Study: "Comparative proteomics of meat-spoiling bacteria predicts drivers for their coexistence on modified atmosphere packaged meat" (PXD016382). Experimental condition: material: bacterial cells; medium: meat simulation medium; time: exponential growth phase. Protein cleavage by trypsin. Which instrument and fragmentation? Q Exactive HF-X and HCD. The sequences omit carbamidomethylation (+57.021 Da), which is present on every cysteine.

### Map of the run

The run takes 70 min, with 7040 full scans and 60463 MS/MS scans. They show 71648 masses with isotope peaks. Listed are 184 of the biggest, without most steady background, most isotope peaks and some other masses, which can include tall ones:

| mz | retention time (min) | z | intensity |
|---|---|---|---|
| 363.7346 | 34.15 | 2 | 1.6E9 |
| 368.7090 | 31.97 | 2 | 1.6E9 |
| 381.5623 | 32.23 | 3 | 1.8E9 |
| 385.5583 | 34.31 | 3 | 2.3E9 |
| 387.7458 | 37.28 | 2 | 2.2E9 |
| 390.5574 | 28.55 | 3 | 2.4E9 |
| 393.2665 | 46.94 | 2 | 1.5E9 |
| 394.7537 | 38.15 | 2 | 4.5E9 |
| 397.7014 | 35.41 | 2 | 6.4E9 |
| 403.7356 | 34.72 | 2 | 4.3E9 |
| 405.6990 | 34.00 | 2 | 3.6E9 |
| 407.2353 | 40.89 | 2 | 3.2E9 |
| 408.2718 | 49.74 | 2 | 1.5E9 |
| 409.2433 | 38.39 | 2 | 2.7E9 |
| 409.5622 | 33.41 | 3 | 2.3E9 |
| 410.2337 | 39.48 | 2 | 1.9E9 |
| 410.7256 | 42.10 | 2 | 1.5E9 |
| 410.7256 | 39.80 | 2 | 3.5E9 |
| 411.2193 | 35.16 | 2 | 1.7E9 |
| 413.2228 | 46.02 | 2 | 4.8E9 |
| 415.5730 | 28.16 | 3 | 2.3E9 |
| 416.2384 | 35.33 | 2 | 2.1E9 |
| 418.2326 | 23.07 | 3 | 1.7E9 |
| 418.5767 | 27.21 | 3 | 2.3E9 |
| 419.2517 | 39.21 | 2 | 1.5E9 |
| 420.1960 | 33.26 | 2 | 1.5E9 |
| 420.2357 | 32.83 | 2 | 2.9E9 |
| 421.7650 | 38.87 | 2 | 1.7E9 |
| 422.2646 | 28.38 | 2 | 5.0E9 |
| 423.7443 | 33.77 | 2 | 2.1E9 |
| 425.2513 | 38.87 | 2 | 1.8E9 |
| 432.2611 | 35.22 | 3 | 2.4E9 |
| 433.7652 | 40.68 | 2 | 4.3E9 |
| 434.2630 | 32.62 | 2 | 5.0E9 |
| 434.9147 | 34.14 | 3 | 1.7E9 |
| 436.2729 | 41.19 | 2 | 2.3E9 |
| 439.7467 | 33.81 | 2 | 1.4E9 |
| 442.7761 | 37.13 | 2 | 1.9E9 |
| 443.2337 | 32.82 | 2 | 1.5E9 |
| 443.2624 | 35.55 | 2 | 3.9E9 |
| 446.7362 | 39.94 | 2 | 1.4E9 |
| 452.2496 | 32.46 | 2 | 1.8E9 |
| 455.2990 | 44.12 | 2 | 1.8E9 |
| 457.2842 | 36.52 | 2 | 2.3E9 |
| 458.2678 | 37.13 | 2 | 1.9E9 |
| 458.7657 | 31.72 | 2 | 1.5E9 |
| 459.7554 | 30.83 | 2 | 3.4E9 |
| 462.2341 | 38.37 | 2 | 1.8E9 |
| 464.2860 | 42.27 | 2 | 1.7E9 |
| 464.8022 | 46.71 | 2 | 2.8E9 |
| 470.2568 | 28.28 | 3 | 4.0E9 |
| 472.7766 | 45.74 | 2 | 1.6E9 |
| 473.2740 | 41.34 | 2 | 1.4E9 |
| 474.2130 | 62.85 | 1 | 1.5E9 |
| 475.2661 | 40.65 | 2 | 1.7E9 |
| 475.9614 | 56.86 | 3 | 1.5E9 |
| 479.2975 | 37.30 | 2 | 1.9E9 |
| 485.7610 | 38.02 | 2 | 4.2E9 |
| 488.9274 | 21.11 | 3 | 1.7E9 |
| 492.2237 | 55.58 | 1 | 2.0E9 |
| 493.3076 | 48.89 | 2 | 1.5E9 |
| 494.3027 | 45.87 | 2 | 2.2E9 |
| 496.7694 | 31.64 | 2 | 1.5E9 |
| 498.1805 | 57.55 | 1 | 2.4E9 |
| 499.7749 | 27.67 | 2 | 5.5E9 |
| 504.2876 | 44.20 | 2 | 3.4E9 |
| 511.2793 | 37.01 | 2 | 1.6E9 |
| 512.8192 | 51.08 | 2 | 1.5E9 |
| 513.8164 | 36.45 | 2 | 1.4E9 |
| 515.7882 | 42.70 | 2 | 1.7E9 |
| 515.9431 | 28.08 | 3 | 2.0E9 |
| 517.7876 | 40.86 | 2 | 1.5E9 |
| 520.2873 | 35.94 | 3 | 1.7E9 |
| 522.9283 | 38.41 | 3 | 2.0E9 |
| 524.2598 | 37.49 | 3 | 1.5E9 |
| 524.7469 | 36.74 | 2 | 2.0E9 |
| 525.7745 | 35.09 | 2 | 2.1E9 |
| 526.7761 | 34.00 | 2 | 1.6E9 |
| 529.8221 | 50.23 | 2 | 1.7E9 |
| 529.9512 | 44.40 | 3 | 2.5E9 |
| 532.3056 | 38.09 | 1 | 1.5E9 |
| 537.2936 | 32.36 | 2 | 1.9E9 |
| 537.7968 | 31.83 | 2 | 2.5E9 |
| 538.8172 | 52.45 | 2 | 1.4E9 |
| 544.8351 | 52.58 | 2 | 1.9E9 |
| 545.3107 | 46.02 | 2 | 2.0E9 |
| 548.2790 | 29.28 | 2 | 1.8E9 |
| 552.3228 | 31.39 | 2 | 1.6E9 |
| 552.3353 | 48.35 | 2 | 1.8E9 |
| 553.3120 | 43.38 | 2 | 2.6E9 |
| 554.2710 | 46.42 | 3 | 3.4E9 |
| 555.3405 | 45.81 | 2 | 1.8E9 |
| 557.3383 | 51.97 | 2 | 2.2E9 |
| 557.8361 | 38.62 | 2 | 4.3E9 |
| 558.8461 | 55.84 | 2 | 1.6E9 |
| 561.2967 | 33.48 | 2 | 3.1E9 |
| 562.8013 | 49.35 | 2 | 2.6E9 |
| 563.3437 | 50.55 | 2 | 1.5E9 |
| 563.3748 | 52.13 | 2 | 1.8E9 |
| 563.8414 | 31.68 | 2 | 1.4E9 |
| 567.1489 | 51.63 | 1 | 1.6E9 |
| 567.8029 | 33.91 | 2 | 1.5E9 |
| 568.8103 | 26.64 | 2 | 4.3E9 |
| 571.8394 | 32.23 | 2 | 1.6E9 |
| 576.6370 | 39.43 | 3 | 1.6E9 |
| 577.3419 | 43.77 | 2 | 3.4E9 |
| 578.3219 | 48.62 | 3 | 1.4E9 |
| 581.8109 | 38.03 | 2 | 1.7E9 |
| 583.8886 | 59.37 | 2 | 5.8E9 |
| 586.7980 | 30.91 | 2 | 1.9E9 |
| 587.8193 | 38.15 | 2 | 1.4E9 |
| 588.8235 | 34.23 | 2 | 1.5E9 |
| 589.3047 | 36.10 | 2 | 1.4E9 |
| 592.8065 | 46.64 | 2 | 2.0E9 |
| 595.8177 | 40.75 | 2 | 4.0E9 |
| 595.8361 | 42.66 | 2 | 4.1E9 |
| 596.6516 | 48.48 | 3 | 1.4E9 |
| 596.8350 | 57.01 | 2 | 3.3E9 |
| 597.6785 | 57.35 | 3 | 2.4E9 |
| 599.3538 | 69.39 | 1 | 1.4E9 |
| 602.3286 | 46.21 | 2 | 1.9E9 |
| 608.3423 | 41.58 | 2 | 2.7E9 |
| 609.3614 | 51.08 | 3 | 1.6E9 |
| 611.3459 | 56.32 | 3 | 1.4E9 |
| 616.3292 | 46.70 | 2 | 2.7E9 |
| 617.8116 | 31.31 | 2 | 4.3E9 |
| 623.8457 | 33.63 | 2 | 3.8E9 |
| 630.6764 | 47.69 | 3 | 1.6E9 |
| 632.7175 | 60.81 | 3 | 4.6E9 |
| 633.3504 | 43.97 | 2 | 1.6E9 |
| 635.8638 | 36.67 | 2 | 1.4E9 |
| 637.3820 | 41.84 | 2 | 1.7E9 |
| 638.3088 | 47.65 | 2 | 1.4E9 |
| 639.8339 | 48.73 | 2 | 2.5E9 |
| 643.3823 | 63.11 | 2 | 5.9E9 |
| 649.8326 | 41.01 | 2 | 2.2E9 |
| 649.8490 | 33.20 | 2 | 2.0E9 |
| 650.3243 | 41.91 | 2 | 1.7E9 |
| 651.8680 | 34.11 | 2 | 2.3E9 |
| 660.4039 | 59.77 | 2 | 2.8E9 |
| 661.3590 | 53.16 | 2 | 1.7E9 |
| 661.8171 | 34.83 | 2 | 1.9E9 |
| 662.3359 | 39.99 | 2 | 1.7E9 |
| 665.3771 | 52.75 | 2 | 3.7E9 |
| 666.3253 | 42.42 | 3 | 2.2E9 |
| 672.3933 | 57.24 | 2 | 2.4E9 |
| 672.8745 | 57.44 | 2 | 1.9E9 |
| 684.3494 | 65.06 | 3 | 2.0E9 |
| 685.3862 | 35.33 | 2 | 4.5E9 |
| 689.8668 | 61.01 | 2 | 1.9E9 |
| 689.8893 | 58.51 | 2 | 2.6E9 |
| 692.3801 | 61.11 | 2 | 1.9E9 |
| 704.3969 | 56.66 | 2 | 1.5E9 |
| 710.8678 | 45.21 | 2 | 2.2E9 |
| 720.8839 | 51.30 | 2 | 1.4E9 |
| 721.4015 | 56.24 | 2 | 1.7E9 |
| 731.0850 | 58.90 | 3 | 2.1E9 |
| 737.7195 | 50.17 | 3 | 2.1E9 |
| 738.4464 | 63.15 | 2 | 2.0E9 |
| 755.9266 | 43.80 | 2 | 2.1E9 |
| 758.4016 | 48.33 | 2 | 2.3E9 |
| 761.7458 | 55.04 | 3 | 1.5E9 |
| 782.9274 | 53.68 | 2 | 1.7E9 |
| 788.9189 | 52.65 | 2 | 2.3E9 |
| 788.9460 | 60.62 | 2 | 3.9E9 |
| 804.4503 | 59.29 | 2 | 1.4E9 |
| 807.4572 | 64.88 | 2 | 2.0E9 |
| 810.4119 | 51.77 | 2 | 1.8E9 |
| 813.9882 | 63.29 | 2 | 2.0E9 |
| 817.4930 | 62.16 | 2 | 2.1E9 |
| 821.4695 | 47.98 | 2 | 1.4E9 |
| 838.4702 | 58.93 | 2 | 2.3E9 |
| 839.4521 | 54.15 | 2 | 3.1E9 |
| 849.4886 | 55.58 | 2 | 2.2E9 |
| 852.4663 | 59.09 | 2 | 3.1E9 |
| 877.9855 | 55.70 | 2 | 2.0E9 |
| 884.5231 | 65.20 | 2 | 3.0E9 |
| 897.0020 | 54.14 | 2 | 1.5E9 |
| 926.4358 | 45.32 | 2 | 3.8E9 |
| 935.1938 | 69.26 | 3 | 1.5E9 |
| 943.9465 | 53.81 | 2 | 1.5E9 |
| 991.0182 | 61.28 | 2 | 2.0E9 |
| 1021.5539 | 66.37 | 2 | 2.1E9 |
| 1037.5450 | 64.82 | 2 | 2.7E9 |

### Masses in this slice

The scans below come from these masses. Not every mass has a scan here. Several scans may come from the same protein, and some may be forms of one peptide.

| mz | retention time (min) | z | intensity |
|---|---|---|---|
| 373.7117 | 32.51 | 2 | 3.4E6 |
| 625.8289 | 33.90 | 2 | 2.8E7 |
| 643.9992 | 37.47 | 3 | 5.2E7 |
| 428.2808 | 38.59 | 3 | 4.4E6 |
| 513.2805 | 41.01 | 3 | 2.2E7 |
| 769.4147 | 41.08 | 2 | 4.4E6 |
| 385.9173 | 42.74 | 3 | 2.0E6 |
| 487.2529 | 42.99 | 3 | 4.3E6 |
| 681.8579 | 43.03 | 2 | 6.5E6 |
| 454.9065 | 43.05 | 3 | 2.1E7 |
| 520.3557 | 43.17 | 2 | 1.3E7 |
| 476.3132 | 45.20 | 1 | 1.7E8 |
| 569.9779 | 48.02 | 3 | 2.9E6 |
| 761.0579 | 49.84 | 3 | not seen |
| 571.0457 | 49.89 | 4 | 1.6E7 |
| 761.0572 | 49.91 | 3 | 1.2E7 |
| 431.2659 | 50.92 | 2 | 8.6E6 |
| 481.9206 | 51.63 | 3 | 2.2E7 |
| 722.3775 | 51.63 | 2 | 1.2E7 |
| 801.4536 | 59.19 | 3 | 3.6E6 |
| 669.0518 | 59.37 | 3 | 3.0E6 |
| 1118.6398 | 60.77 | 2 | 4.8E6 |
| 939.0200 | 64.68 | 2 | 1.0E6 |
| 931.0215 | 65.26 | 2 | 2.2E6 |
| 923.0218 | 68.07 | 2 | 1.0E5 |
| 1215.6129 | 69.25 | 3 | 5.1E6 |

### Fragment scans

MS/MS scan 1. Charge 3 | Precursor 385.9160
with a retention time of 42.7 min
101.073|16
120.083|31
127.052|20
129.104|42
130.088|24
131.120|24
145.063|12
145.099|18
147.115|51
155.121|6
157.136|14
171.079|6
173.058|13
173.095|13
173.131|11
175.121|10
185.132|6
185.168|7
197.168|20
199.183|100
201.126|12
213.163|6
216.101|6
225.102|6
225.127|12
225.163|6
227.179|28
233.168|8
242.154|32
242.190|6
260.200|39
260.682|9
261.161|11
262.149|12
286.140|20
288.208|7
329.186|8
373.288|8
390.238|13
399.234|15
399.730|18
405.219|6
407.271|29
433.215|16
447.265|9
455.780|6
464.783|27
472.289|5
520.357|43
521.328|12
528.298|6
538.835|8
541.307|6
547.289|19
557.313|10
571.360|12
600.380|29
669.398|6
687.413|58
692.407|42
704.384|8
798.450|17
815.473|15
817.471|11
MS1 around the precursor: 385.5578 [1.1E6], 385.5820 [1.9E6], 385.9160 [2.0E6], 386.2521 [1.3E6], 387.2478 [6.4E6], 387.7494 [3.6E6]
Plausible peptides:
1. LLLQSPLKDK with an M+1 precursor (prob. 0.99)
Source protein: RNA helicase transcriptional accessory protein (tex, A0A1D2LP95)
Ions assigned:
147.115	y(1)
390.238	y(3)
600.380	y(5)
687.413	y(6)
815.473	y(7)
464.783	y(8)^2+
521.328	y(9)^2+
227.179	b(2)
129.104	y(1)-18
130.088	y(1)-17
669.398	y(6)-18
798.450	y(7)-17
399.234	y(7)-18^2+
399.730	y(7)-17^2+
455.780	y(8)-18^2+
199.183	a(2)
329.186	int LQS
101.073	imm. Q

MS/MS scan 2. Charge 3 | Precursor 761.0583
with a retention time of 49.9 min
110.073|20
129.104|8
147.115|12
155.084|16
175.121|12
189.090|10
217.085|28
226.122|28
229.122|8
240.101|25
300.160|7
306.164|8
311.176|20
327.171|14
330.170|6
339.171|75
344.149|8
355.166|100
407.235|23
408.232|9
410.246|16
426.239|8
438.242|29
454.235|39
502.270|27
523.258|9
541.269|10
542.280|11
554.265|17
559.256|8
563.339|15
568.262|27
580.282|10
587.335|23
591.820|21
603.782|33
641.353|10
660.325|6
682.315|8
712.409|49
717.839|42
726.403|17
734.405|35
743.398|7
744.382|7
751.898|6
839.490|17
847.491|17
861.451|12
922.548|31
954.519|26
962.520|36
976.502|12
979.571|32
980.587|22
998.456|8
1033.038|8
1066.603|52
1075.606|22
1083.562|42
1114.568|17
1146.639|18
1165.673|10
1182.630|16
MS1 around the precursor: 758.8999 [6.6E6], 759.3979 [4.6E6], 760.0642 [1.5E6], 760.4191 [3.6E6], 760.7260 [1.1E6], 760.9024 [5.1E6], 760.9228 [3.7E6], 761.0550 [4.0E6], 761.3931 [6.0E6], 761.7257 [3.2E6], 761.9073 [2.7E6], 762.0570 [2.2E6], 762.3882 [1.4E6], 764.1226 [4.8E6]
Plausible peptides:
1. SELTEHAETHAIDIFGQNLR (prob. 0.99)
Source protein: RNA helicase transcriptional accessory protein (tex, A0A1D2LP95)
Ions assigned:
175.121	y(1)
587.335	y(5)
734.405	y(6)
847.491	y(7)
962.520	y(8)
1075.606	y(9)
1146.639	y(10)
861.451	y(15)^2+
976.502	y(17)^2+
1033.038	y(18)^2+
217.085	b(2)
330.170	b(3)
998.456	b(9)
568.262	b(10)^2+
603.782	b(11)^2+
660.325	b(12)^2+
717.839	b(13)^2+
559.256	b(10)-18^2+
189.090	a(2)
300.160	int AID
110.073	imm. H

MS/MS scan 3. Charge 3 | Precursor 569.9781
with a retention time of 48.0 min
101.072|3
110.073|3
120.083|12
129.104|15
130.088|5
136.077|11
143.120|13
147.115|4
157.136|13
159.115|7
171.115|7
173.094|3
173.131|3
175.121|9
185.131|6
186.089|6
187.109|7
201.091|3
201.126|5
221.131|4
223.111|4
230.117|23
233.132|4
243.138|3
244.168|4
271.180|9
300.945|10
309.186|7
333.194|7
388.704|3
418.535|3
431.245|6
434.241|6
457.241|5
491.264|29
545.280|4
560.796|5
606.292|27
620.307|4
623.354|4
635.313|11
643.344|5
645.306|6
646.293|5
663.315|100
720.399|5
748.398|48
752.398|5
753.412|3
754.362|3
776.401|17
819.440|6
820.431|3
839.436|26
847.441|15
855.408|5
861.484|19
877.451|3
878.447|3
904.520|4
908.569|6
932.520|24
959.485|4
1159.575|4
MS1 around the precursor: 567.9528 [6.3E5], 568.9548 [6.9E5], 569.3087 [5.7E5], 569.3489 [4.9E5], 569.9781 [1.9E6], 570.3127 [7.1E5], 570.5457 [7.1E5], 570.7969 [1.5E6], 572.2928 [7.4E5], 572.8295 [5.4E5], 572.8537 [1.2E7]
Plausible peptides:
1. KYDVEIIAIGN[Deamidated]GTASR (prob. 0.99)
Source protein: RNA helicase transcriptional accessory protein (tex, A0A1D2LP95)
Ions assigned:
175.121	y(1)
333.194	y(3)
434.241	y(4)
491.264	y(5)
606.292	y(6)
663.315	y(7)
776.401	y(8)
388.704	y(8)^2+
847.441	y(9)
635.313	b(5)
748.398	b(6)
861.484	b(7)
431.245	b(7)^2+
932.520	b(8)
645.306	y(7)-18
646.293	y(7)-17
720.399	a(6)
904.520	a(8)
143.120	int IG-28
157.136	int IA-28
171.115	int IG
173.094	int TA
185.131	int IA
230.117	int GTA
243.138	int EI
136.077	imm. Y

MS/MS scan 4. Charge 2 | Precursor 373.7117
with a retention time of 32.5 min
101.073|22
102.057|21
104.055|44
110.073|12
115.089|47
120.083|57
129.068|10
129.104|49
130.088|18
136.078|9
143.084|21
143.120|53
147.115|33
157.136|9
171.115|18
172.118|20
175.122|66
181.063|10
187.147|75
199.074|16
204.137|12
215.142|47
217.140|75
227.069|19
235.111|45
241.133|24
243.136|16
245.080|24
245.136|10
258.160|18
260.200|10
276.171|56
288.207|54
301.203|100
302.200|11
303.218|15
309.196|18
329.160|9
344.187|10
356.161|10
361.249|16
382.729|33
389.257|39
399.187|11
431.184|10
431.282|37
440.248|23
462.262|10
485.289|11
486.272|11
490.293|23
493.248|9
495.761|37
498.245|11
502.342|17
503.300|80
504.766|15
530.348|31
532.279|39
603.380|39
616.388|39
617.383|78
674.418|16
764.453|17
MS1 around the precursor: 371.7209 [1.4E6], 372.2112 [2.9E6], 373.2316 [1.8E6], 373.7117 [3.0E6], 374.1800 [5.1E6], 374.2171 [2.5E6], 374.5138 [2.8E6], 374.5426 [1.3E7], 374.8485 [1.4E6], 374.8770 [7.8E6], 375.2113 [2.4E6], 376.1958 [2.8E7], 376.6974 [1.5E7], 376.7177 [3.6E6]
Plausible peptides: no reliable match

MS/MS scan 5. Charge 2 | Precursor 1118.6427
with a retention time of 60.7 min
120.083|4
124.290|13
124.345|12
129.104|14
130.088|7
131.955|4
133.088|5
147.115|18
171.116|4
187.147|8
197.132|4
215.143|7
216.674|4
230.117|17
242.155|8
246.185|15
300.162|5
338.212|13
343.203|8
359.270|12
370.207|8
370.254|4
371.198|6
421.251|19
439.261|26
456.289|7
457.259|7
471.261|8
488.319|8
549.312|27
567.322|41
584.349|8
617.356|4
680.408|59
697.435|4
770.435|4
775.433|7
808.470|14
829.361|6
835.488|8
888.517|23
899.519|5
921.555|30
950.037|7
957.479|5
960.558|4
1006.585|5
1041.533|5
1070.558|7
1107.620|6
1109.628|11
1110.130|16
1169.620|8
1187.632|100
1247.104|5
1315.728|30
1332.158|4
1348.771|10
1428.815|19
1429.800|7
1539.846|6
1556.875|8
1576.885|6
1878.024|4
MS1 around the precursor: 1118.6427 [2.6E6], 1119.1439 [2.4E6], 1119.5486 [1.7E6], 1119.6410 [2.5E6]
Plausible peptides:
1. [Gln->pyro-Glu]-QILTQLQLKPSDLGTEELVK (prob. 0.99)
Source protein: RNA helicase transcriptional accessory protein (tex, A0A1D2LP95)
Ions assigned:
147.115	y(1)
246.185	y(2)
359.270	y(3)
488.319	y(4)
617.356	y(5)
775.433	y(7)
888.517	y(8)
1187.632	y(11)
1315.728	y(12)
1428.815	y(13)
1556.875	y(14)
835.488	y(15)^2+
899.519	y(16)^2+
950.037	y(17)^2+
1006.585	y(18)^2+
338.212	b(3)
439.261	b(4)
567.322	b(5)
680.408	b(6)
808.470	b(7)
921.555	b(8)
1348.771	b(12)
1878.024	b(17)
129.104	y(1)-18
130.088	y(1)-17
1169.620	y(11)-18
1539.846	y(14)-17
770.435	y(14)-17^2+
421.251	b(4)-18
549.312	b(5)-18
197.132	a(2)
1109.628	precursor-18^2+
1110.130	precursor-17^2+
171.116	int LG
187.147	int LT-28
215.143	int LT
230.117	int TQ
242.155	int QL
343.203	int LTQ
456.289	int ILTQ
471.261	int TQLQ

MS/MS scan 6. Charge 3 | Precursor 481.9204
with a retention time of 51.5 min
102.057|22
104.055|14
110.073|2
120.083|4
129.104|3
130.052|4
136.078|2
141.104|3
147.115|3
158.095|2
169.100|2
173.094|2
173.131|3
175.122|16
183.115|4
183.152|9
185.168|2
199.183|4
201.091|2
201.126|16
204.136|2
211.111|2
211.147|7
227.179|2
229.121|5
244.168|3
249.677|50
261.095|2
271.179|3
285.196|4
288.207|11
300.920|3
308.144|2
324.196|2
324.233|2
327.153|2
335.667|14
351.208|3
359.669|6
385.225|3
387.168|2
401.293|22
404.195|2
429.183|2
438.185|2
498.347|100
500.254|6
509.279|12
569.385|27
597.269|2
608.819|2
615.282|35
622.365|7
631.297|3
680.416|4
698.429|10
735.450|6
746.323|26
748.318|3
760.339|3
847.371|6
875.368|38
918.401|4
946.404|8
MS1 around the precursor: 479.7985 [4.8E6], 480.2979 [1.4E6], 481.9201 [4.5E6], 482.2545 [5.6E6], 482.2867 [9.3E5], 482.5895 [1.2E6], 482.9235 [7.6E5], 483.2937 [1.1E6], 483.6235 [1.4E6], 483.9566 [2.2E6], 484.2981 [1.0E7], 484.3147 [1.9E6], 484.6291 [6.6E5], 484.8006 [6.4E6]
Plausible peptides:
1. DLRDDMEAPLLR (prob. 0.99)
Source protein: RNA helicase transcriptional accessory protein (tex, A0A1D2LP95)
Ions assigned:
175.122	y(1)
288.207	y(2)
401.293	y(3)
498.347	y(4)
249.677	y(4)^2+
569.385	y(5)
285.196	y(5)^2+
698.429	y(6)
229.121	b(2)
385.225	b(3)
500.254	b(4)
615.282	b(5)
308.144	b(5)^2+
746.323	b(6)
875.368	b(7)
438.185	b(7)^2+
946.404	b(8)
158.095	y(1)-17
271.179	y(2)-17
680.416	y(6)-18
211.111	b(2)-18
597.269	b(5)-18
429.183	b(7)-18^2+
201.126	a(2)
847.371	a(7)
141.104	int AP-28
169.100	int AP
173.094	int EA-28
183.152	int PL-28
199.183	int LL-28
201.091	int EA
211.147	int PL
227.179	int LL
261.095	int ME
324.233	int PLL
387.168	int RDD
102.057	imm. E
104.055	imm. M

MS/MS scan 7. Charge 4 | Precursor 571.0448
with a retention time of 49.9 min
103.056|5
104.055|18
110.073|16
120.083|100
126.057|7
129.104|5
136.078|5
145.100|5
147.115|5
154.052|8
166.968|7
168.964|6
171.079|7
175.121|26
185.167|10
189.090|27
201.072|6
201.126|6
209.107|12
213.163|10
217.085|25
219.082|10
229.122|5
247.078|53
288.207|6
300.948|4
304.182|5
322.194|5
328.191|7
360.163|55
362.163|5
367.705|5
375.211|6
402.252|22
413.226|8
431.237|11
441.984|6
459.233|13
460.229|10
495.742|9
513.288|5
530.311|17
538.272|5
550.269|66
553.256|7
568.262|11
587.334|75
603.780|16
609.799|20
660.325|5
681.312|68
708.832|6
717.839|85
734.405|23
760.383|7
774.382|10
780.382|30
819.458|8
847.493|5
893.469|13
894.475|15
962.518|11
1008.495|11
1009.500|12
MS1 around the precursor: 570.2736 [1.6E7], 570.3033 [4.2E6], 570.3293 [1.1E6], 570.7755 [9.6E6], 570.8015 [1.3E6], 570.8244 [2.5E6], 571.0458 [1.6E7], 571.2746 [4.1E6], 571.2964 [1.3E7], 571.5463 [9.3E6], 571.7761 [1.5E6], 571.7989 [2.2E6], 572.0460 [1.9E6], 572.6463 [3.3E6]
The same neutral mass as scan 2, at another charge and at about the same time. Shared peaks include scan 2's b(11)^2+, b(12)^2+, b(13)^2+, y(1), y(5), y(6), y(7) and y(8).
Plausible peptides:
1. SELTEHAETHAIDIFGQNLR (prob. 0.99)
Source protein: RNA helicase transcriptional accessory protein (tex, A0A1D2LP95)
Ions assigned:
175.121	y(1)
288.207	y(2)
402.252	y(3)
530.311	y(4)
587.334	y(5)
734.405	y(6)
367.705	y(6)^2+
847.493	y(7)
962.518	y(8)
217.085	b(2)
568.262	b(10)^2+
603.780	b(11)^2+
660.325	b(12)^2+
717.839	b(13)^2+
774.382	b(14)^2+
513.288	y(4)-17
708.832	b(13)-18^2+
189.090	a(2)
201.126	int ID-28
209.107	int HA
229.122	int ID
322.194	int HAI
110.073	imm. H
120.083	imm. F
Probably mixed in: MDLVMPYDR/2 at m/z 570.27, with b(2) 247.078, b(3) 360.163, b(4) 459.233, y(4) 550.269, y(5) 681.312, y(6) 780.382, y(7) 893.469, y(8) 1008.495

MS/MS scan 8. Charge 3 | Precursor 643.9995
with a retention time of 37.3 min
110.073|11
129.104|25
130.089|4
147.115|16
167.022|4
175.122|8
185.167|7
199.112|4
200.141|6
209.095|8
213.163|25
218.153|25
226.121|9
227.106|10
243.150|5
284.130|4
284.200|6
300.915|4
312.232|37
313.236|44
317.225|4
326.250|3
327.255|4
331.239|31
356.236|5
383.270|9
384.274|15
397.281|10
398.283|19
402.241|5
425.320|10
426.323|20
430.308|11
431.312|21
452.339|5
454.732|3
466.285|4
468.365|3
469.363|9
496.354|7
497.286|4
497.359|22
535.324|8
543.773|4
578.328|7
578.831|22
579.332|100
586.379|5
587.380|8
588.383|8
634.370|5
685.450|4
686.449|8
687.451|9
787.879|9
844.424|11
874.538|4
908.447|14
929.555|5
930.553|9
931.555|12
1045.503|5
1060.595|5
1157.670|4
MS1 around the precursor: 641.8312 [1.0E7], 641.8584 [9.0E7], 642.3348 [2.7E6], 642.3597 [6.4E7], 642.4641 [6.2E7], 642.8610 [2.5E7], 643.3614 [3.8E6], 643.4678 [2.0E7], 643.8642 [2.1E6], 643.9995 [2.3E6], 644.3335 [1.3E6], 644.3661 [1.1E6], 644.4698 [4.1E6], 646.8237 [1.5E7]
Plausible peptides:
1. NKLDETAIHPESYDVAK (prob. 0.90)
Source protein: RNA helicase transcriptional accessory protein (tex, A0A1D2LP95)
Ions assigned:
147.115	y(1)
218.153	y(2)
317.225	y(3)
908.447	y(8)
454.732	y(8)^2+
1045.503	y(9)
787.879	y(14)^2+
844.424	y(15)^2+
243.150	b(2)
356.236	b(3)
129.104	y(1)-18
130.089	y(1)-17
200.141	y(2)-18
226.121	b(2)-17
110.073	imm. H

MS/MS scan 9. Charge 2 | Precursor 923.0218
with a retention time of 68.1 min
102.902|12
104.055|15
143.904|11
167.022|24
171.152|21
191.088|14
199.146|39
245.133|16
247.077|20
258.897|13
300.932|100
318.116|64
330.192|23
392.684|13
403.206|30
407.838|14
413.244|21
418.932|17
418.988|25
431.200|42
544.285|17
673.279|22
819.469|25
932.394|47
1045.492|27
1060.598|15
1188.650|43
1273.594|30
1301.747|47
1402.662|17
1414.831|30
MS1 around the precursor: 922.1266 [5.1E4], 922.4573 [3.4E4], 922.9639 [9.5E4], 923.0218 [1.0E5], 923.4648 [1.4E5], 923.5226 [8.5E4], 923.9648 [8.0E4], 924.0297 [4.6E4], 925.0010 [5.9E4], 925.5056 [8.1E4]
Plausible peptides:
1. MDAIIIQQLTSELTLR (prob. 0.90)
Source protein: RNA helicase transcriptional accessory protein (tex, A0A1D2LP95)
Ions assigned:
819.469	y(7)
1060.598	y(9)
1188.650	y(10)
1301.747	y(11)
1414.831	y(12)
247.077	b(2)
318.116	b(3)
431.200	b(4)
544.285	b(5)
403.206	a(4)
413.244	int DAII
104.055	imm. M

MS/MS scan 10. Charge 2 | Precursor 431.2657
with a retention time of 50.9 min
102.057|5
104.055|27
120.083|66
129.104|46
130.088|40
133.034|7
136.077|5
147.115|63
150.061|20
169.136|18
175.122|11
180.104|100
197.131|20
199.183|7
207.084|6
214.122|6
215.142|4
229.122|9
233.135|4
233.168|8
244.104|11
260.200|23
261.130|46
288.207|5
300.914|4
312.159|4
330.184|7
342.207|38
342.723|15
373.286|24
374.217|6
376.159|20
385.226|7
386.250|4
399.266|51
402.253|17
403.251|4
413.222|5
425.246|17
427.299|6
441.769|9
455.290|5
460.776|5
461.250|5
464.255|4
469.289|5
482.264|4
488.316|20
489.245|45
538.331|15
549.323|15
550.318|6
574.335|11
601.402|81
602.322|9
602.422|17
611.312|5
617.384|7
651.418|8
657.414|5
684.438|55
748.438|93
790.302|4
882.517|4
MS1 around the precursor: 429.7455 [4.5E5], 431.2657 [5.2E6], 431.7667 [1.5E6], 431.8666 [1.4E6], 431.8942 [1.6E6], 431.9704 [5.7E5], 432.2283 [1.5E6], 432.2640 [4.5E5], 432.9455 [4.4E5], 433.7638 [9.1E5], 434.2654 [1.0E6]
Plausible peptides:
1. IM[Oxidation]LDLIK (prob. 0.99)
Source protein: RNA helicase transcriptional accessory protein (tex, A0A1D2LP95)
Ions assigned:
147.115	y(1)
260.200	y(2)
373.286	y(3)
488.316	y(4)
601.402	y(5)
748.438	y(6)
261.130	b(2)
374.217	b(3)
489.245	b(4)
129.104	y(1)-18
130.088	y(1)-17
684.438	y(6)-64
197.131	b(2)-64
425.246	b(4)-64
538.331	b(5)-64
651.418	b(6)-64
233.135	a(2)
461.250	a(4)
399.266	precursor-64^2+
342.207	int LDL
376.159	int M[Oxidation]LD
455.290	int LDLI
104.055	imm. M

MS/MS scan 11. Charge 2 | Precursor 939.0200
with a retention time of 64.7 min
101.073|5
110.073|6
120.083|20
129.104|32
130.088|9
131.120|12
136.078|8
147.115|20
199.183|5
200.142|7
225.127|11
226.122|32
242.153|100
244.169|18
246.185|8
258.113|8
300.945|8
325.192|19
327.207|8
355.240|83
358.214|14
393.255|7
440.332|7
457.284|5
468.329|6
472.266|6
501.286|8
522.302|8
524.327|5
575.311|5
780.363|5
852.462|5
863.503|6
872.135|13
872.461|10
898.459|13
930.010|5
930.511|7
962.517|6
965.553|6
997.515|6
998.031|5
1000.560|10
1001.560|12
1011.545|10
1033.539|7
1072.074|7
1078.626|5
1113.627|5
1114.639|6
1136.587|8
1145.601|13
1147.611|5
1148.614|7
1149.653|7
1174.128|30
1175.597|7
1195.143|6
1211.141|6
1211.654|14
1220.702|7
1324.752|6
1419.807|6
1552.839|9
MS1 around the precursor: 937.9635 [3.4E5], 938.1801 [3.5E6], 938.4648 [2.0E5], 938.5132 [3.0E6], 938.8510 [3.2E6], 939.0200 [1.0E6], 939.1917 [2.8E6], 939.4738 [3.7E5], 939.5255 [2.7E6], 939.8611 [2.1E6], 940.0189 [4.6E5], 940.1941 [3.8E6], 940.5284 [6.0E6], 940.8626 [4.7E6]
Plausible peptides:
1. QETVAQAAIIAAITDAYK (prob. 0.90)
Source protein: RNA helicase transcriptional accessory protein (tex, A0A1D2LP95)
Ions assigned:
147.115	y(1)
852.462	y(8)
965.553	y(9)
1078.626	y(10)
1149.653	y(11)
1220.702	y(12)
1419.807	y(14)
258.113	b(2)
129.104	y(1)-18
130.088	y(1)-17
101.073	a(1)
930.010	precursor-18^2+
930.511	precursor-17^2+
136.078	imm. Y
Probably mixed in: KAPQVFFAGNSISSTYLHDLIEFVK/3 at m/z 937.85, with b(2) 200.142, y(2) 246.185, y(3) 393.255, y(4) 522.302, b(5) 524.327, y(7) 863.503, y(8) 1000.560, b(11) 1147.611

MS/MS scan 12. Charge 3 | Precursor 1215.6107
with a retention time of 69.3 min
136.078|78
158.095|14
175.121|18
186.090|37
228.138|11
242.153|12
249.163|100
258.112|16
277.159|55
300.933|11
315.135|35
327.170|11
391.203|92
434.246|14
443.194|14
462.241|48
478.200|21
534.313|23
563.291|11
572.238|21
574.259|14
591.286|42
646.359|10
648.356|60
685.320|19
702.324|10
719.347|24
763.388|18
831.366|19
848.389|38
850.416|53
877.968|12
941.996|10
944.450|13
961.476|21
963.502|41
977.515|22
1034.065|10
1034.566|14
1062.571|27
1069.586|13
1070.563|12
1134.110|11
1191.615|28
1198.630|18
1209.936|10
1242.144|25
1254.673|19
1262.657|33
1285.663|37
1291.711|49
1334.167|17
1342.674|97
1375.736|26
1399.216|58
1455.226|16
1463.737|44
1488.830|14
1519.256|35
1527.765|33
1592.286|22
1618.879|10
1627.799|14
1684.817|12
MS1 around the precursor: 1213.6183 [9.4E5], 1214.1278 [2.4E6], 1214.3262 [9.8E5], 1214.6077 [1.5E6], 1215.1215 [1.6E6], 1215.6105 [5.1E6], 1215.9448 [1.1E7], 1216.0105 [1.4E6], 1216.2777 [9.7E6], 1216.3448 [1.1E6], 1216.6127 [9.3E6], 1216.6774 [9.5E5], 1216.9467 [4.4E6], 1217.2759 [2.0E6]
Plausible peptides:
1. YINAEQEINSSEEALAGAHEILAEVISDNPVYR (prob. 0.99)
Source protein: RNA helicase transcriptional accessory protein (tex, A0A1D2LP95)
Ions assigned:
175.121	y(1)
534.313	y(4)
648.356	y(5)
763.388	y(6)
850.416	y(7)
963.502	y(8)
1062.571	y(9)
1191.615	y(10)
1262.657	y(11)
1375.736	y(12)
1488.830	y(13)
877.968	y(15)^2+
941.996	y(17)^2+
977.515	y(18)^2+
1034.065	y(19)^2+
1069.586	y(20)^2+
1134.110	y(21)^2+
1198.630	y(22)^2+
1242.144	y(23)^2+
1285.663	y(24)^2+
1342.674	y(25)^2+
1399.216	y(26)^2+
1463.737	y(27)^2+
1527.765	y(28)^2+
1592.286	y(29)^2+
1627.799	y(30)^2+
1684.817	y(31)^2+
277.159	b(2)
391.203	b(3)
462.241	b(4)
591.286	b(5)
719.347	b(6)
848.389	b(7)
961.476	b(8)
158.095	y(1)-17
1334.167	y(25)-17^2+
1455.226	y(27)-17^2+
1519.256	y(28)-17^2+
574.259	b(5)-17
702.324	b(6)-17
831.366	b(7)-17
944.450	b(8)-17
249.163	a(2)
434.246	a(4)
563.291	a(5)
1209.936	precursor-17^3+
186.090	int NA
228.138	int IN
242.153	int LAG
258.112	int EQ
315.135	int NAE
443.194	int NAEQ
136.078	imm. Y
1034.566	y(19)^2+ M+1

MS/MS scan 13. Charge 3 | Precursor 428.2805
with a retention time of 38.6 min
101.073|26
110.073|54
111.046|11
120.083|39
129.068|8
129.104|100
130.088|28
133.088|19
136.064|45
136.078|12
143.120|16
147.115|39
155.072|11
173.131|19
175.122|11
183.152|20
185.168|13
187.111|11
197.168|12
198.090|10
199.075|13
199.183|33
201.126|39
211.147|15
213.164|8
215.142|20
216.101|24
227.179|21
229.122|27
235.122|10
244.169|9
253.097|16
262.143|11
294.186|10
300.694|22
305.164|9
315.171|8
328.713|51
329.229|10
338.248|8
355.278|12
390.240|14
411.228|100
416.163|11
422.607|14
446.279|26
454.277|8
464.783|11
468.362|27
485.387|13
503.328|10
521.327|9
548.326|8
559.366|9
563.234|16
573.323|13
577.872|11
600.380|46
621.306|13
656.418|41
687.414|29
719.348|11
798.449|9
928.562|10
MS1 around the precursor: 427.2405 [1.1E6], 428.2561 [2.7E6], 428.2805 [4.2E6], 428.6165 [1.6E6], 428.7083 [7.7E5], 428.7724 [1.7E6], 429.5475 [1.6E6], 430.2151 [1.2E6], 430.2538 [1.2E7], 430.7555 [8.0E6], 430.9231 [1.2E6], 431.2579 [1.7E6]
Plausible peptides:
1. KLLLQSPLKDK (prob. 0.99)
Source protein: RNA helicase transcriptional accessory protein (tex, A0A1D2LP95)
Ions assigned:
147.115	y(1)
262.143	y(2)
390.240	y(3)
503.328	y(4)
600.380	y(5)
300.694	y(5)^2+
687.414	y(6)
928.562	y(8)
464.783	y(8)^2+
521.327	y(9)^2+
577.872	y(10)^2+
355.278	b(3)
468.362	b(4)
129.104	y(1)-18
130.088	y(1)-17
187.111	y(3)-17^2+
798.449	y(7)-17
338.248	b(3)-17
422.607	precursor-17^3+
101.073	imm. Q

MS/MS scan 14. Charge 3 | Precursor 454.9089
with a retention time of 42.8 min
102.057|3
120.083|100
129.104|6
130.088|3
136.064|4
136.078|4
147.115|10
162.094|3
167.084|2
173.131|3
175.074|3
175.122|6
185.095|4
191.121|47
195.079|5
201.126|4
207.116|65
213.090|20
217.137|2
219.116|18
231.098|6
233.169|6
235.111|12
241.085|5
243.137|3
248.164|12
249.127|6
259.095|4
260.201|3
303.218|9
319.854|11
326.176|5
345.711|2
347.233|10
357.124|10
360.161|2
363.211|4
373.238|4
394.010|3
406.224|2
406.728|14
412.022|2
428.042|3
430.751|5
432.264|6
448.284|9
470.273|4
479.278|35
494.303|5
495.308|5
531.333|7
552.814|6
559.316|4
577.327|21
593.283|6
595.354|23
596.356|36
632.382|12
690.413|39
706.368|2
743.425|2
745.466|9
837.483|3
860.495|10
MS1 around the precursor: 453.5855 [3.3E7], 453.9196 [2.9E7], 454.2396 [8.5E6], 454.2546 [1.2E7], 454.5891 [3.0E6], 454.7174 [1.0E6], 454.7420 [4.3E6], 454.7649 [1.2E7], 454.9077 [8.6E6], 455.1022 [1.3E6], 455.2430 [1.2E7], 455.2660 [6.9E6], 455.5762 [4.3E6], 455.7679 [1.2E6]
Plausible peptides:
1. EEFPDLTVEKR (prob. 0.99)
Source protein: RNA helicase transcriptional accessory protein (tex, A0A1D2LP95)
Ions assigned:
175.122	y(1)
303.218	y(2)
432.264	y(3)
531.333	y(4)
632.382	y(5)
745.466	y(6)
373.238	y(6)^2+
860.495	y(7)
430.751	y(7)^2+
479.278	y(8)^2+
319.854	y(8)^3+
552.814	y(9)^2+
259.095	b(2)
470.273	y(8)-18^2+
241.085	b(2)-18
102.057	a(1)
231.098	a(2)
326.176	int PDL
360.161	int FPD
120.083	imm. F
Probably mixed in: AFIETSLK/2 at m/z 454.76, with y(1) 147.115, b(2) 219.116, y(2) 260.201, y(3) 347.233, y(4) 448.284, y(5) 577.327, y(6) 690.413, y(7) 837.483

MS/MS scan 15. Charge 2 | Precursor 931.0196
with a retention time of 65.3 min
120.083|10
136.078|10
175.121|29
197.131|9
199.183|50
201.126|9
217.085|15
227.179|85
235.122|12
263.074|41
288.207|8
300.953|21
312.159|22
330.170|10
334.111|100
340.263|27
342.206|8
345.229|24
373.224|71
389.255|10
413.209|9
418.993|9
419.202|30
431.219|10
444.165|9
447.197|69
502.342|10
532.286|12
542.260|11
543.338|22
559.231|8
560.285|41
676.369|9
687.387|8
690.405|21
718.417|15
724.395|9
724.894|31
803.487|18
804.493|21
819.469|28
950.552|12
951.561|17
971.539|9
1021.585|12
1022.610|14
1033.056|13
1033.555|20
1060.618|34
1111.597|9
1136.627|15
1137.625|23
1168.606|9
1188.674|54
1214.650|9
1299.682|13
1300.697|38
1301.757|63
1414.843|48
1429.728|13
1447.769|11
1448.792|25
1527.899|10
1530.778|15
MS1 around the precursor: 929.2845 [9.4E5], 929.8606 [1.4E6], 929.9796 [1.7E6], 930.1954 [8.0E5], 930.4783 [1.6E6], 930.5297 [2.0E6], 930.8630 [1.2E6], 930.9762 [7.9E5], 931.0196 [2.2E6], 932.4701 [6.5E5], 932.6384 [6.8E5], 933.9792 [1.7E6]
Against scan 9, the neutral mass is about 16.00 Da heavier. Recurring here: that scan's y(7), y(9), y(10), y(11) and y(12). Shifted by that mass: that scan's b(2) to 263.074, b(3) to 334.111, b(4) to 447.197, b(5) to 560.285.
Plausible peptides:
1. M[Oxidation]DAIIIQQLTSELTLR (prob. 0.99)
Source protein: RNA helicase transcriptional accessory protein (tex, A0A1D2LP95)
Ions assigned:
175.121	y(1)
288.207	y(2)
389.255	y(3)
502.342	y(4)
718.417	y(6)
819.469	y(7)
1060.618	y(9)
1188.674	y(10)
1301.757	y(11)
1414.843	y(12)
263.074	b(2)
334.111	b(3)
447.197	b(4)
560.285	b(5)
419.202	a(4)
532.286	a(5)
312.159	int SEL-18
330.170	int SEL
340.263	int III
431.219	int LTSE

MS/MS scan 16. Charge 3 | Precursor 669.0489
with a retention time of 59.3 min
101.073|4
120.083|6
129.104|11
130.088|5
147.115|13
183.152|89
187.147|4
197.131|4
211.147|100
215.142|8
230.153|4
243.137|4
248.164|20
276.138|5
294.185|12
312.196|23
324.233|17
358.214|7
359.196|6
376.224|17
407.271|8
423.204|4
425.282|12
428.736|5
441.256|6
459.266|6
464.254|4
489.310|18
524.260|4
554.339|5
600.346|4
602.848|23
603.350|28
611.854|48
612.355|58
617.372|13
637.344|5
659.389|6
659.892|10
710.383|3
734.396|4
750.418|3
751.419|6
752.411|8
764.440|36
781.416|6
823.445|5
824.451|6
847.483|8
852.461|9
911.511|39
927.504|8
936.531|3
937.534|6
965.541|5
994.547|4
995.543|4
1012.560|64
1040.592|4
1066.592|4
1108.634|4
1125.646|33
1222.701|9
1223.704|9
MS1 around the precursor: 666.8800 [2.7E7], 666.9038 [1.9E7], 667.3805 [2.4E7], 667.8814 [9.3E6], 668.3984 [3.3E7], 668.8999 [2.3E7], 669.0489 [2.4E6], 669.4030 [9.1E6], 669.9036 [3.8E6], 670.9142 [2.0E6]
Relative to scan 11, this peptide measures about 128.10 Da heavier. Shared peaks include that scan's y(1), y(8) and y(9).
Plausible peptides:
1. KQETVAQAAIIAAITDAYK (prob. 0.90)
Source protein: RNA helicase transcriptional accessory protein (tex, A0A1D2LP95)
Ions assigned:
147.115	y(1)
710.383	y(6)
781.416	y(7)
852.461	y(8)
965.541	y(9)
428.736	b(8)^2+
927.504	b(9)
464.254	b(9)^2+
1040.592	b(10)
129.104	y(1)-18
130.088	y(1)-17
751.419	y(15)-17^2+
120.083	b(2)-18^2+
358.214	a(3)
101.073	imm. Q
Probably mixed in: LPLTFFQIQTK/2 at m/z 668.40, with b(2) 211.147, y(2) 248.164, b(3) 324.233, y(3) 376.224, b(4) 425.282, y(4) 489.310, y(5) 617.372, y(6) 764.440, b(7) 847.483, y(7) 911.511, y(8) 1012.560, y(9) 1125.646, y(10) 1222.701

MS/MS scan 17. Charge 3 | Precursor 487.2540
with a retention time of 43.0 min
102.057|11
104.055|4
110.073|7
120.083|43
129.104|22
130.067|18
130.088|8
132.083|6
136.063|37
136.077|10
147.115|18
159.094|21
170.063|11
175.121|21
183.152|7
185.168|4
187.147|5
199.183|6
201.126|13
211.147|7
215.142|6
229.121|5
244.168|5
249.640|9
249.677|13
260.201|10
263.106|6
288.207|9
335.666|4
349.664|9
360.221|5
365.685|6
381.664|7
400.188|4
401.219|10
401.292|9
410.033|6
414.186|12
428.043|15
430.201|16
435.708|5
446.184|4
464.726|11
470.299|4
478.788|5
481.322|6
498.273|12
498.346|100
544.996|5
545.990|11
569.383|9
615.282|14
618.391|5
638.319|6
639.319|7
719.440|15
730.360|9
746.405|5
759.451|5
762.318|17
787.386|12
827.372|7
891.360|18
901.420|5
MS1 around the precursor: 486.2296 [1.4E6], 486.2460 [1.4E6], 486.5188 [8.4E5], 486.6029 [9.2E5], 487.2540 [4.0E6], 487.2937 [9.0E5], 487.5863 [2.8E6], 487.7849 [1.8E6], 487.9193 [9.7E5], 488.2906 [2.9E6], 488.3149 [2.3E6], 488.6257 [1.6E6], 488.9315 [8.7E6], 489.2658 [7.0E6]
Against scan 6, this peptide measures about 16.00 Da heavier. Shared peaks include scan 6's b(2), b(5), y(1), y(2), y(3), y(4), y(4)^2+ and y(5). Shifted by that mass, divided by the ion's charge: scan 6's b(6) to 762.318, b(7) to 891.360, b(7)^2+ to 446.184.
Plausible peptides:
1. DLRDDM[Oxidation]EAPLLR (prob. 0.99)
Source protein: RNA helicase transcriptional accessory protein (tex, A0A1D2LP95)
Ions assigned:
175.121	y(1)
288.207	y(2)
401.292	y(3)
498.346	y(4)
249.677	y(4)^2+
569.383	y(5)
229.121	b(2)
615.282	b(5)
762.318	b(6)
381.664	b(6)^2+
891.360	b(7)
446.184	b(7)^2+
481.322	y(4)-17
201.126	a(2)
102.057	imm. E
104.055	imm. M

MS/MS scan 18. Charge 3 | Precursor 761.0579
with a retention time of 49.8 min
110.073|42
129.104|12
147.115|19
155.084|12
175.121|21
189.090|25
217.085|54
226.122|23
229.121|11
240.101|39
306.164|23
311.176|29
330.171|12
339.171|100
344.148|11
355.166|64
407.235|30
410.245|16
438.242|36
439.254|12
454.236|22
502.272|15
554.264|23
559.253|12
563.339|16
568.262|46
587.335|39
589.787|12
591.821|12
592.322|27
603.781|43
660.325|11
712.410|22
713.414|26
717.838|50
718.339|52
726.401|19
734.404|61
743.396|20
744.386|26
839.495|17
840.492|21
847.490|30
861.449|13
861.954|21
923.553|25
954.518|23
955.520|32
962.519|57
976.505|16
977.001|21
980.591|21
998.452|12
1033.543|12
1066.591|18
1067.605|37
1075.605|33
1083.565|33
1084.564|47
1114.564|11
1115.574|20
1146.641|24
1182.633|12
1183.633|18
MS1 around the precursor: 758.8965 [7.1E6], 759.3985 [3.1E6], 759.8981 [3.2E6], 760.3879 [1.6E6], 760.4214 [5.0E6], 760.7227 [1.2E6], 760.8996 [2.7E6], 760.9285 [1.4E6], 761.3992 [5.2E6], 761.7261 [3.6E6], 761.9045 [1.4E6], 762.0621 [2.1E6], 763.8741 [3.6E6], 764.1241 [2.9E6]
The same precursor as scan 2 and at about the same time. Shared peaks include scan 2's y(5), y(6), y(7), y(8), y(9), y(10), y(15)^2+ and y(17)^2+.
Plausible peptides:
1. SELTEHAETHAIDIFGQNLR (prob. 0.99)
Source protein: RNA helicase transcriptional accessory protein (tex, A0A1D2LP95)
Ions assigned:
175.121	y(1)
587.335	y(5)
734.404	y(6)
847.490	y(7)
962.519	y(8)
1075.605	y(9)
1146.641	y(10)
861.449	y(15)^2+
976.505	y(17)^2+
217.085	b(2)
330.171	b(3)
998.452	b(9)
568.262	b(10)^2+
603.781	b(11)^2+
660.325	b(12)^2+
717.838	b(13)^2+
559.253	b(10)-18^2+
189.090	a(2)
110.073	imm. H
718.339	b(13)^2+ M+1
861.954	y(15)^2+ M+1
977.001	y(17)^2+ M+1

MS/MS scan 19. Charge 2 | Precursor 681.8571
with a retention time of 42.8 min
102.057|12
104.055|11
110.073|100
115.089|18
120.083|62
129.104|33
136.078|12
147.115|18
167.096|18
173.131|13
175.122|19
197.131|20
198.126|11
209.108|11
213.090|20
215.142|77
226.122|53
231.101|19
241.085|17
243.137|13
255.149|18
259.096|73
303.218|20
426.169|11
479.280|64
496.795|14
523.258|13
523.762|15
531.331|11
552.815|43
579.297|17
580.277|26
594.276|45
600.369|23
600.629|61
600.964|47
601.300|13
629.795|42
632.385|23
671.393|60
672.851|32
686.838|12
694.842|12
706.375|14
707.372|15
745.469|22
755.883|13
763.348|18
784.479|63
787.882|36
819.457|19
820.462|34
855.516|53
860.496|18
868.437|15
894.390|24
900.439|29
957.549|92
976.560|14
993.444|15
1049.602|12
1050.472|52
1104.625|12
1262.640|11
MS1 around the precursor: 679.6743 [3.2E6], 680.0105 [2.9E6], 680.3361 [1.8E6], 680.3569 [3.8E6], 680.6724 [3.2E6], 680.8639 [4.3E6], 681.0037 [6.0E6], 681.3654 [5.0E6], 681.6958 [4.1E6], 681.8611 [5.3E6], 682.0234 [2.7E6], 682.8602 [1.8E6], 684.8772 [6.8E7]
The same neutral mass as scan 14, at another charge and at about the same time. Shared peaks include scan 14's y(1), y(2), y(4), y(5), y(6), y(7), y(8)^2+ and y(9)^2+.
Plausible peptides:
1. EEFPDLTVEKR (prob. 0.99)
Source protein: RNA helicase transcriptional accessory protein (tex, A0A1D2LP95)
Ions assigned:
175.122	y(1)
303.218	y(2)
531.331	y(4)
632.385	y(5)
745.469	y(6)
860.496	y(7)
957.549	y(8)
479.280	y(8)^2+
1104.625	y(9)
552.815	y(9)^2+
259.096	b(2)
241.085	b(2)-18
102.057	a(1)
231.101	a(2)
672.851	precursor-18^2+
120.083	imm. F
Probably mixed in: RYENEAMVGHAIASAGIPR/3 at m/z 681.36, with y(7) 671.393, b(6) 763.348, y(8) 784.479, y(9) 855.516, b(7) 894.390, y(11) 1049.602

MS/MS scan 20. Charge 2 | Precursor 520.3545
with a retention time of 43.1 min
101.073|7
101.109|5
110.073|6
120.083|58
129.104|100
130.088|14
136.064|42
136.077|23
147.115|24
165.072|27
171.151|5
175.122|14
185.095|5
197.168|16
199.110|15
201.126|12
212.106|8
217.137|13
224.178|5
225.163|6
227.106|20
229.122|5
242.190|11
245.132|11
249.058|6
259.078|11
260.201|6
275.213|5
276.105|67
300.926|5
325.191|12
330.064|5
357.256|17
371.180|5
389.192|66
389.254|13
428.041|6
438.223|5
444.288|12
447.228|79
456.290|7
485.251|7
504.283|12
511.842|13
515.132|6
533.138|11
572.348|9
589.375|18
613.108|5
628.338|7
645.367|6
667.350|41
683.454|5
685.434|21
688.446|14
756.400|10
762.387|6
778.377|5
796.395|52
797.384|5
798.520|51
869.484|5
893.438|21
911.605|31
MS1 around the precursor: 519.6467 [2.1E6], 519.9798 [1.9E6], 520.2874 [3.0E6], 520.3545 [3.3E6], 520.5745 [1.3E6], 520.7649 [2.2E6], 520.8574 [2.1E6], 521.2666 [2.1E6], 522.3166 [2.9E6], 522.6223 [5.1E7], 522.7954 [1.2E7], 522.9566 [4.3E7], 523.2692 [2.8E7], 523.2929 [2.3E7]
Relative to scan 13, this peptide measures about 243.13 Da lighter. The peaks in common include that scan's y(1). Moved by the same mass: that scan's y(4) to 260.201 (y(2) here), y(5) to 357.256 (y(3) here), y(6) to 444.288 (y(4) here), y(8) to 685.434 (y(6) here).
Plausible peptides:
1. KLLLQSPLK (prob. 0.99)
Source protein: RNA helicase transcriptional accessory protein (tex, A0A1D2LP95)
Ions assigned:
147.115	y(1)
260.201	y(2)
357.256	y(3)
444.288	y(4)
572.348	y(5)
685.434	y(6)
798.520	y(7)
911.605	y(8)
242.190	b(2)
683.454	b(6)
129.104	y(1)-18
130.088	y(1)-17
224.178	b(2)-18
225.163	b(2)-17
101.109	a(1)
511.842	precursor-17^2+
101.073	imm. Q
Probably mixed in: FPEYDTLR/2 at m/z 520.76, with y(1) 175.122, b(2) 245.132, y(3) 389.254, y(4) 504.283, y(5) 667.350, y(6) 796.395

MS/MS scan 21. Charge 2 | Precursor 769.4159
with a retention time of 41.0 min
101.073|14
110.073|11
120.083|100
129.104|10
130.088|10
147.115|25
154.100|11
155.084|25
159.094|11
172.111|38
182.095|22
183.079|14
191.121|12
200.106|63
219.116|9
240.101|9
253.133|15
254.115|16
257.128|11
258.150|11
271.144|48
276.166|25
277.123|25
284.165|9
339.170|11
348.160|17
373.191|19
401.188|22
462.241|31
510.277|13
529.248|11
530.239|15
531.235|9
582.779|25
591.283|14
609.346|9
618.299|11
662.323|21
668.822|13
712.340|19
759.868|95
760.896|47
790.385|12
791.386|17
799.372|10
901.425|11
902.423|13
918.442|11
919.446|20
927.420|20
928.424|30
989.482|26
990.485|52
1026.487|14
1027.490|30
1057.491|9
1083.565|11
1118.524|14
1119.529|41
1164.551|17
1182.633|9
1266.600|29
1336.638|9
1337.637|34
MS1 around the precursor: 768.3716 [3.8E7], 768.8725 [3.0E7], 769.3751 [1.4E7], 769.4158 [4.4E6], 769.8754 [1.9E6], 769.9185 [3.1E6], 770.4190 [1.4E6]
Plausible peptides:
1. QQVVEDLYRPYK (prob. 0.90)
Source protein: RNA helicase transcriptional accessory protein (tex, A0A1D2LP95)
Ions assigned:
147.115	y(1)
1083.565	y(8)
1182.633	y(9)
257.128	b(2)
130.088	y(1)-17
240.101	b(2)-17
339.170	b(3)-17
101.073	a(1)
760.896	precursor-17^2+

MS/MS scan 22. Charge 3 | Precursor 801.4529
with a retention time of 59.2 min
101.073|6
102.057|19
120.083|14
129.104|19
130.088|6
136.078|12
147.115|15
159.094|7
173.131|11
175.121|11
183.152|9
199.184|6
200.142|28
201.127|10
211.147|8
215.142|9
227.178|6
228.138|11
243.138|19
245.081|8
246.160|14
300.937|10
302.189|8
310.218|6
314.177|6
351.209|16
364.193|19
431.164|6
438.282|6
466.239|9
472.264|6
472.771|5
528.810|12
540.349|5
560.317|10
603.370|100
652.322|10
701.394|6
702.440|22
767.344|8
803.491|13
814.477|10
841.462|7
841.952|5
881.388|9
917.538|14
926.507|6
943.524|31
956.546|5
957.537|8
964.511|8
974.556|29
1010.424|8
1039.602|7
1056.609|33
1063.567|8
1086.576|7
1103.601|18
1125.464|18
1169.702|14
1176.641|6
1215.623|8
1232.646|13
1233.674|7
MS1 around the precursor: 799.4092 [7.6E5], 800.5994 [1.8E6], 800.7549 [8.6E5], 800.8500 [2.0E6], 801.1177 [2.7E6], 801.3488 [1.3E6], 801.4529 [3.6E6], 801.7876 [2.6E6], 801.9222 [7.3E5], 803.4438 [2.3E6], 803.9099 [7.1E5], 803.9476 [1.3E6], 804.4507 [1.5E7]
Plausible peptides:
1. KQIETTLELLEEGNTVPFIAR with an M+1 precursor (prob. 0.99)
Source protein: RNA helicase transcriptional accessory protein (tex, A0A1D2LP95)
Ions assigned:
175.121	y(1)
246.160	y(2)
603.370	y(5)
302.189	y(5)^2+
702.440	y(6)
803.491	y(7)
917.538	y(8)
974.556	y(9)
1103.601	y(10)
1232.646	y(11)
701.394	b(6)
814.477	b(7)
943.524	b(8)
472.264	b(8)^2+
1056.609	b(9)
528.810	b(9)^2+
1169.702	b(10)
956.546	y(9)-18
957.537	y(9)-17
1086.576	y(10)-17
1215.623	y(11)-17
173.131	int TV-28
199.184	int LL-28
201.127	int TV
215.142	int TL
227.178	int LL
243.138	int IE
101.073	imm. Q
102.057	imm. E
120.083	imm. F

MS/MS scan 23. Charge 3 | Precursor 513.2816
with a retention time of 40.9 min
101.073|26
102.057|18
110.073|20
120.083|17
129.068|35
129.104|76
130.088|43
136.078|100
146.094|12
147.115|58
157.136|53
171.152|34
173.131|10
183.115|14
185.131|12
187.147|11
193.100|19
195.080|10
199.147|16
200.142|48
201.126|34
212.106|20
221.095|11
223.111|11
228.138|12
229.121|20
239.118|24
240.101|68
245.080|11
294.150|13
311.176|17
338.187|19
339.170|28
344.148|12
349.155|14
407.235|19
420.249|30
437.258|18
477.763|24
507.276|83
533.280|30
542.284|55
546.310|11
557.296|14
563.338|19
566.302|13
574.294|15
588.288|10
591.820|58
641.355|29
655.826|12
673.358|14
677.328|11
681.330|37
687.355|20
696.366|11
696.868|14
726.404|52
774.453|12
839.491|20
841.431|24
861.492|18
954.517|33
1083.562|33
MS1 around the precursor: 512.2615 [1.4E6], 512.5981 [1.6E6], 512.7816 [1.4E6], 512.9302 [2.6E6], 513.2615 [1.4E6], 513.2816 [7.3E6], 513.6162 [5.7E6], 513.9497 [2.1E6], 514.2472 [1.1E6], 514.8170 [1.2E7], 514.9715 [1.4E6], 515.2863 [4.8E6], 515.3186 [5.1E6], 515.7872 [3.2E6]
Plausible peptides:
1. QQVVEDLYRPYK (prob. 0.99)
Source protein: RNA helicase transcriptional accessory protein (tex, A0A1D2LP95)
Ions assigned:
147.115	y(1)
407.235	y(3)
563.338	y(4)
726.404	y(5)
839.491	y(6)
420.249	y(6)^2+
954.517	y(7)
477.763	y(7)^2+
1083.562	y(8)
542.284	y(8)^2+
591.820	y(9)^2+
641.355	y(10)^2+
566.302	b(9)^2+
696.366	b(11)^2+
129.104	y(1)-18
130.088	y(1)-17
546.310	y(4)-17
533.280	y(8)-18^2+
696.868	y(11)-17^2+
239.118	b(2)-18
240.101	b(2)-17
338.187	b(3)-18
339.170	b(3)-17
437.258	b(4)-18
681.330	b(6)-18
557.296	b(9)-18^2+
687.355	b(11)-18^2+
101.073	a(1)
507.276	precursor-18^3+
171.152	int VV-28
199.147	int VV
200.142	int QV-28
201.126	int VE-28
228.138	int QV
229.121	int VE
245.080	int ED
344.148	int VED
102.057	imm. E
136.078	imm. Y

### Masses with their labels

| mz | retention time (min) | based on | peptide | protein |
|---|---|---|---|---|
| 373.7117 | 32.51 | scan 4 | no label | - |
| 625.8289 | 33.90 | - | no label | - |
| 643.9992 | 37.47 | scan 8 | NKLDETAIHPESYDVAK | tex |
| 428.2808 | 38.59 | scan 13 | KLLLQSPLKDK | tex |
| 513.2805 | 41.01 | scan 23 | QQVVEDLYRPYK | tex |
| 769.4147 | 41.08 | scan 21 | QQVVEDLYRPYK | tex |
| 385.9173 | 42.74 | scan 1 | LLLQSPLKDK with an M+1 precursor | tex |
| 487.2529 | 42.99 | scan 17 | DLRDDM[Oxidation]EAPLLR | tex |
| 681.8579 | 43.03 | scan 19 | EEFPDLTVEKR | tex |
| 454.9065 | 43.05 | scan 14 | EEFPDLTVEKR | tex |
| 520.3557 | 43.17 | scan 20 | KLLLQSPLK | tex |
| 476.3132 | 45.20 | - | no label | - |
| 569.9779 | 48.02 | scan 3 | KYDVEIIAIGN[Deamidated]GTASR | tex |
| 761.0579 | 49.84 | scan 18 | SELTEHAETHAIDIFGQNLR | tex |
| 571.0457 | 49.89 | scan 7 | SELTEHAETHAIDIFGQNLR | tex |
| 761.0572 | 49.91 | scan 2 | SELTEHAETHAIDIFGQNLR | tex |
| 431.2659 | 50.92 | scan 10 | IM[Oxidation]LDLIK | tex |
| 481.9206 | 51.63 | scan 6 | DLRDDMEAPLLR | tex |
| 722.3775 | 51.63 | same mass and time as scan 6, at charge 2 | DLRDDMEAPLLR | tex |
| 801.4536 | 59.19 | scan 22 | KQIETTLELLEEGNTVPFIAR with an M+1 precursor | tex |
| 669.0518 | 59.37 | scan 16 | KQETVAQAAIIAAITDAYK | tex |
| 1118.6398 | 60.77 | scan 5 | [Gln->pyro-Glu]-QILTQLQLKPSDLGTEELVK | tex |
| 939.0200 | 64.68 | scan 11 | QETVAQAAIIAAITDAYK | tex |
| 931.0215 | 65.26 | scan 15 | M[Oxidation]DAIIIQQLTSELTLR | tex |
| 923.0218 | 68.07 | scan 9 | MDAIIIQQLTSELTLR | tex |
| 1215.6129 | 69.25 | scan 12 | YINAEQEINSSEEALAGAHEILAEVISDNPVYR | tex |

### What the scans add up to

- Scans 1, 2, 3, 5, 6, 7, 8, 9, 10, 11, 12, 13, 14, 15, 16, 17, 18, 19, 20, 21, 22 and 23: 16 peptides of RNA helicase transcriptional accessory protein (tex, A0A1D2LP95). These scans cover residues 1-16, 18-38, 96-107, 145-177, 257-275, 288-318, 363-385, 423-433, 553-589 and 623-634 of its 721 residues.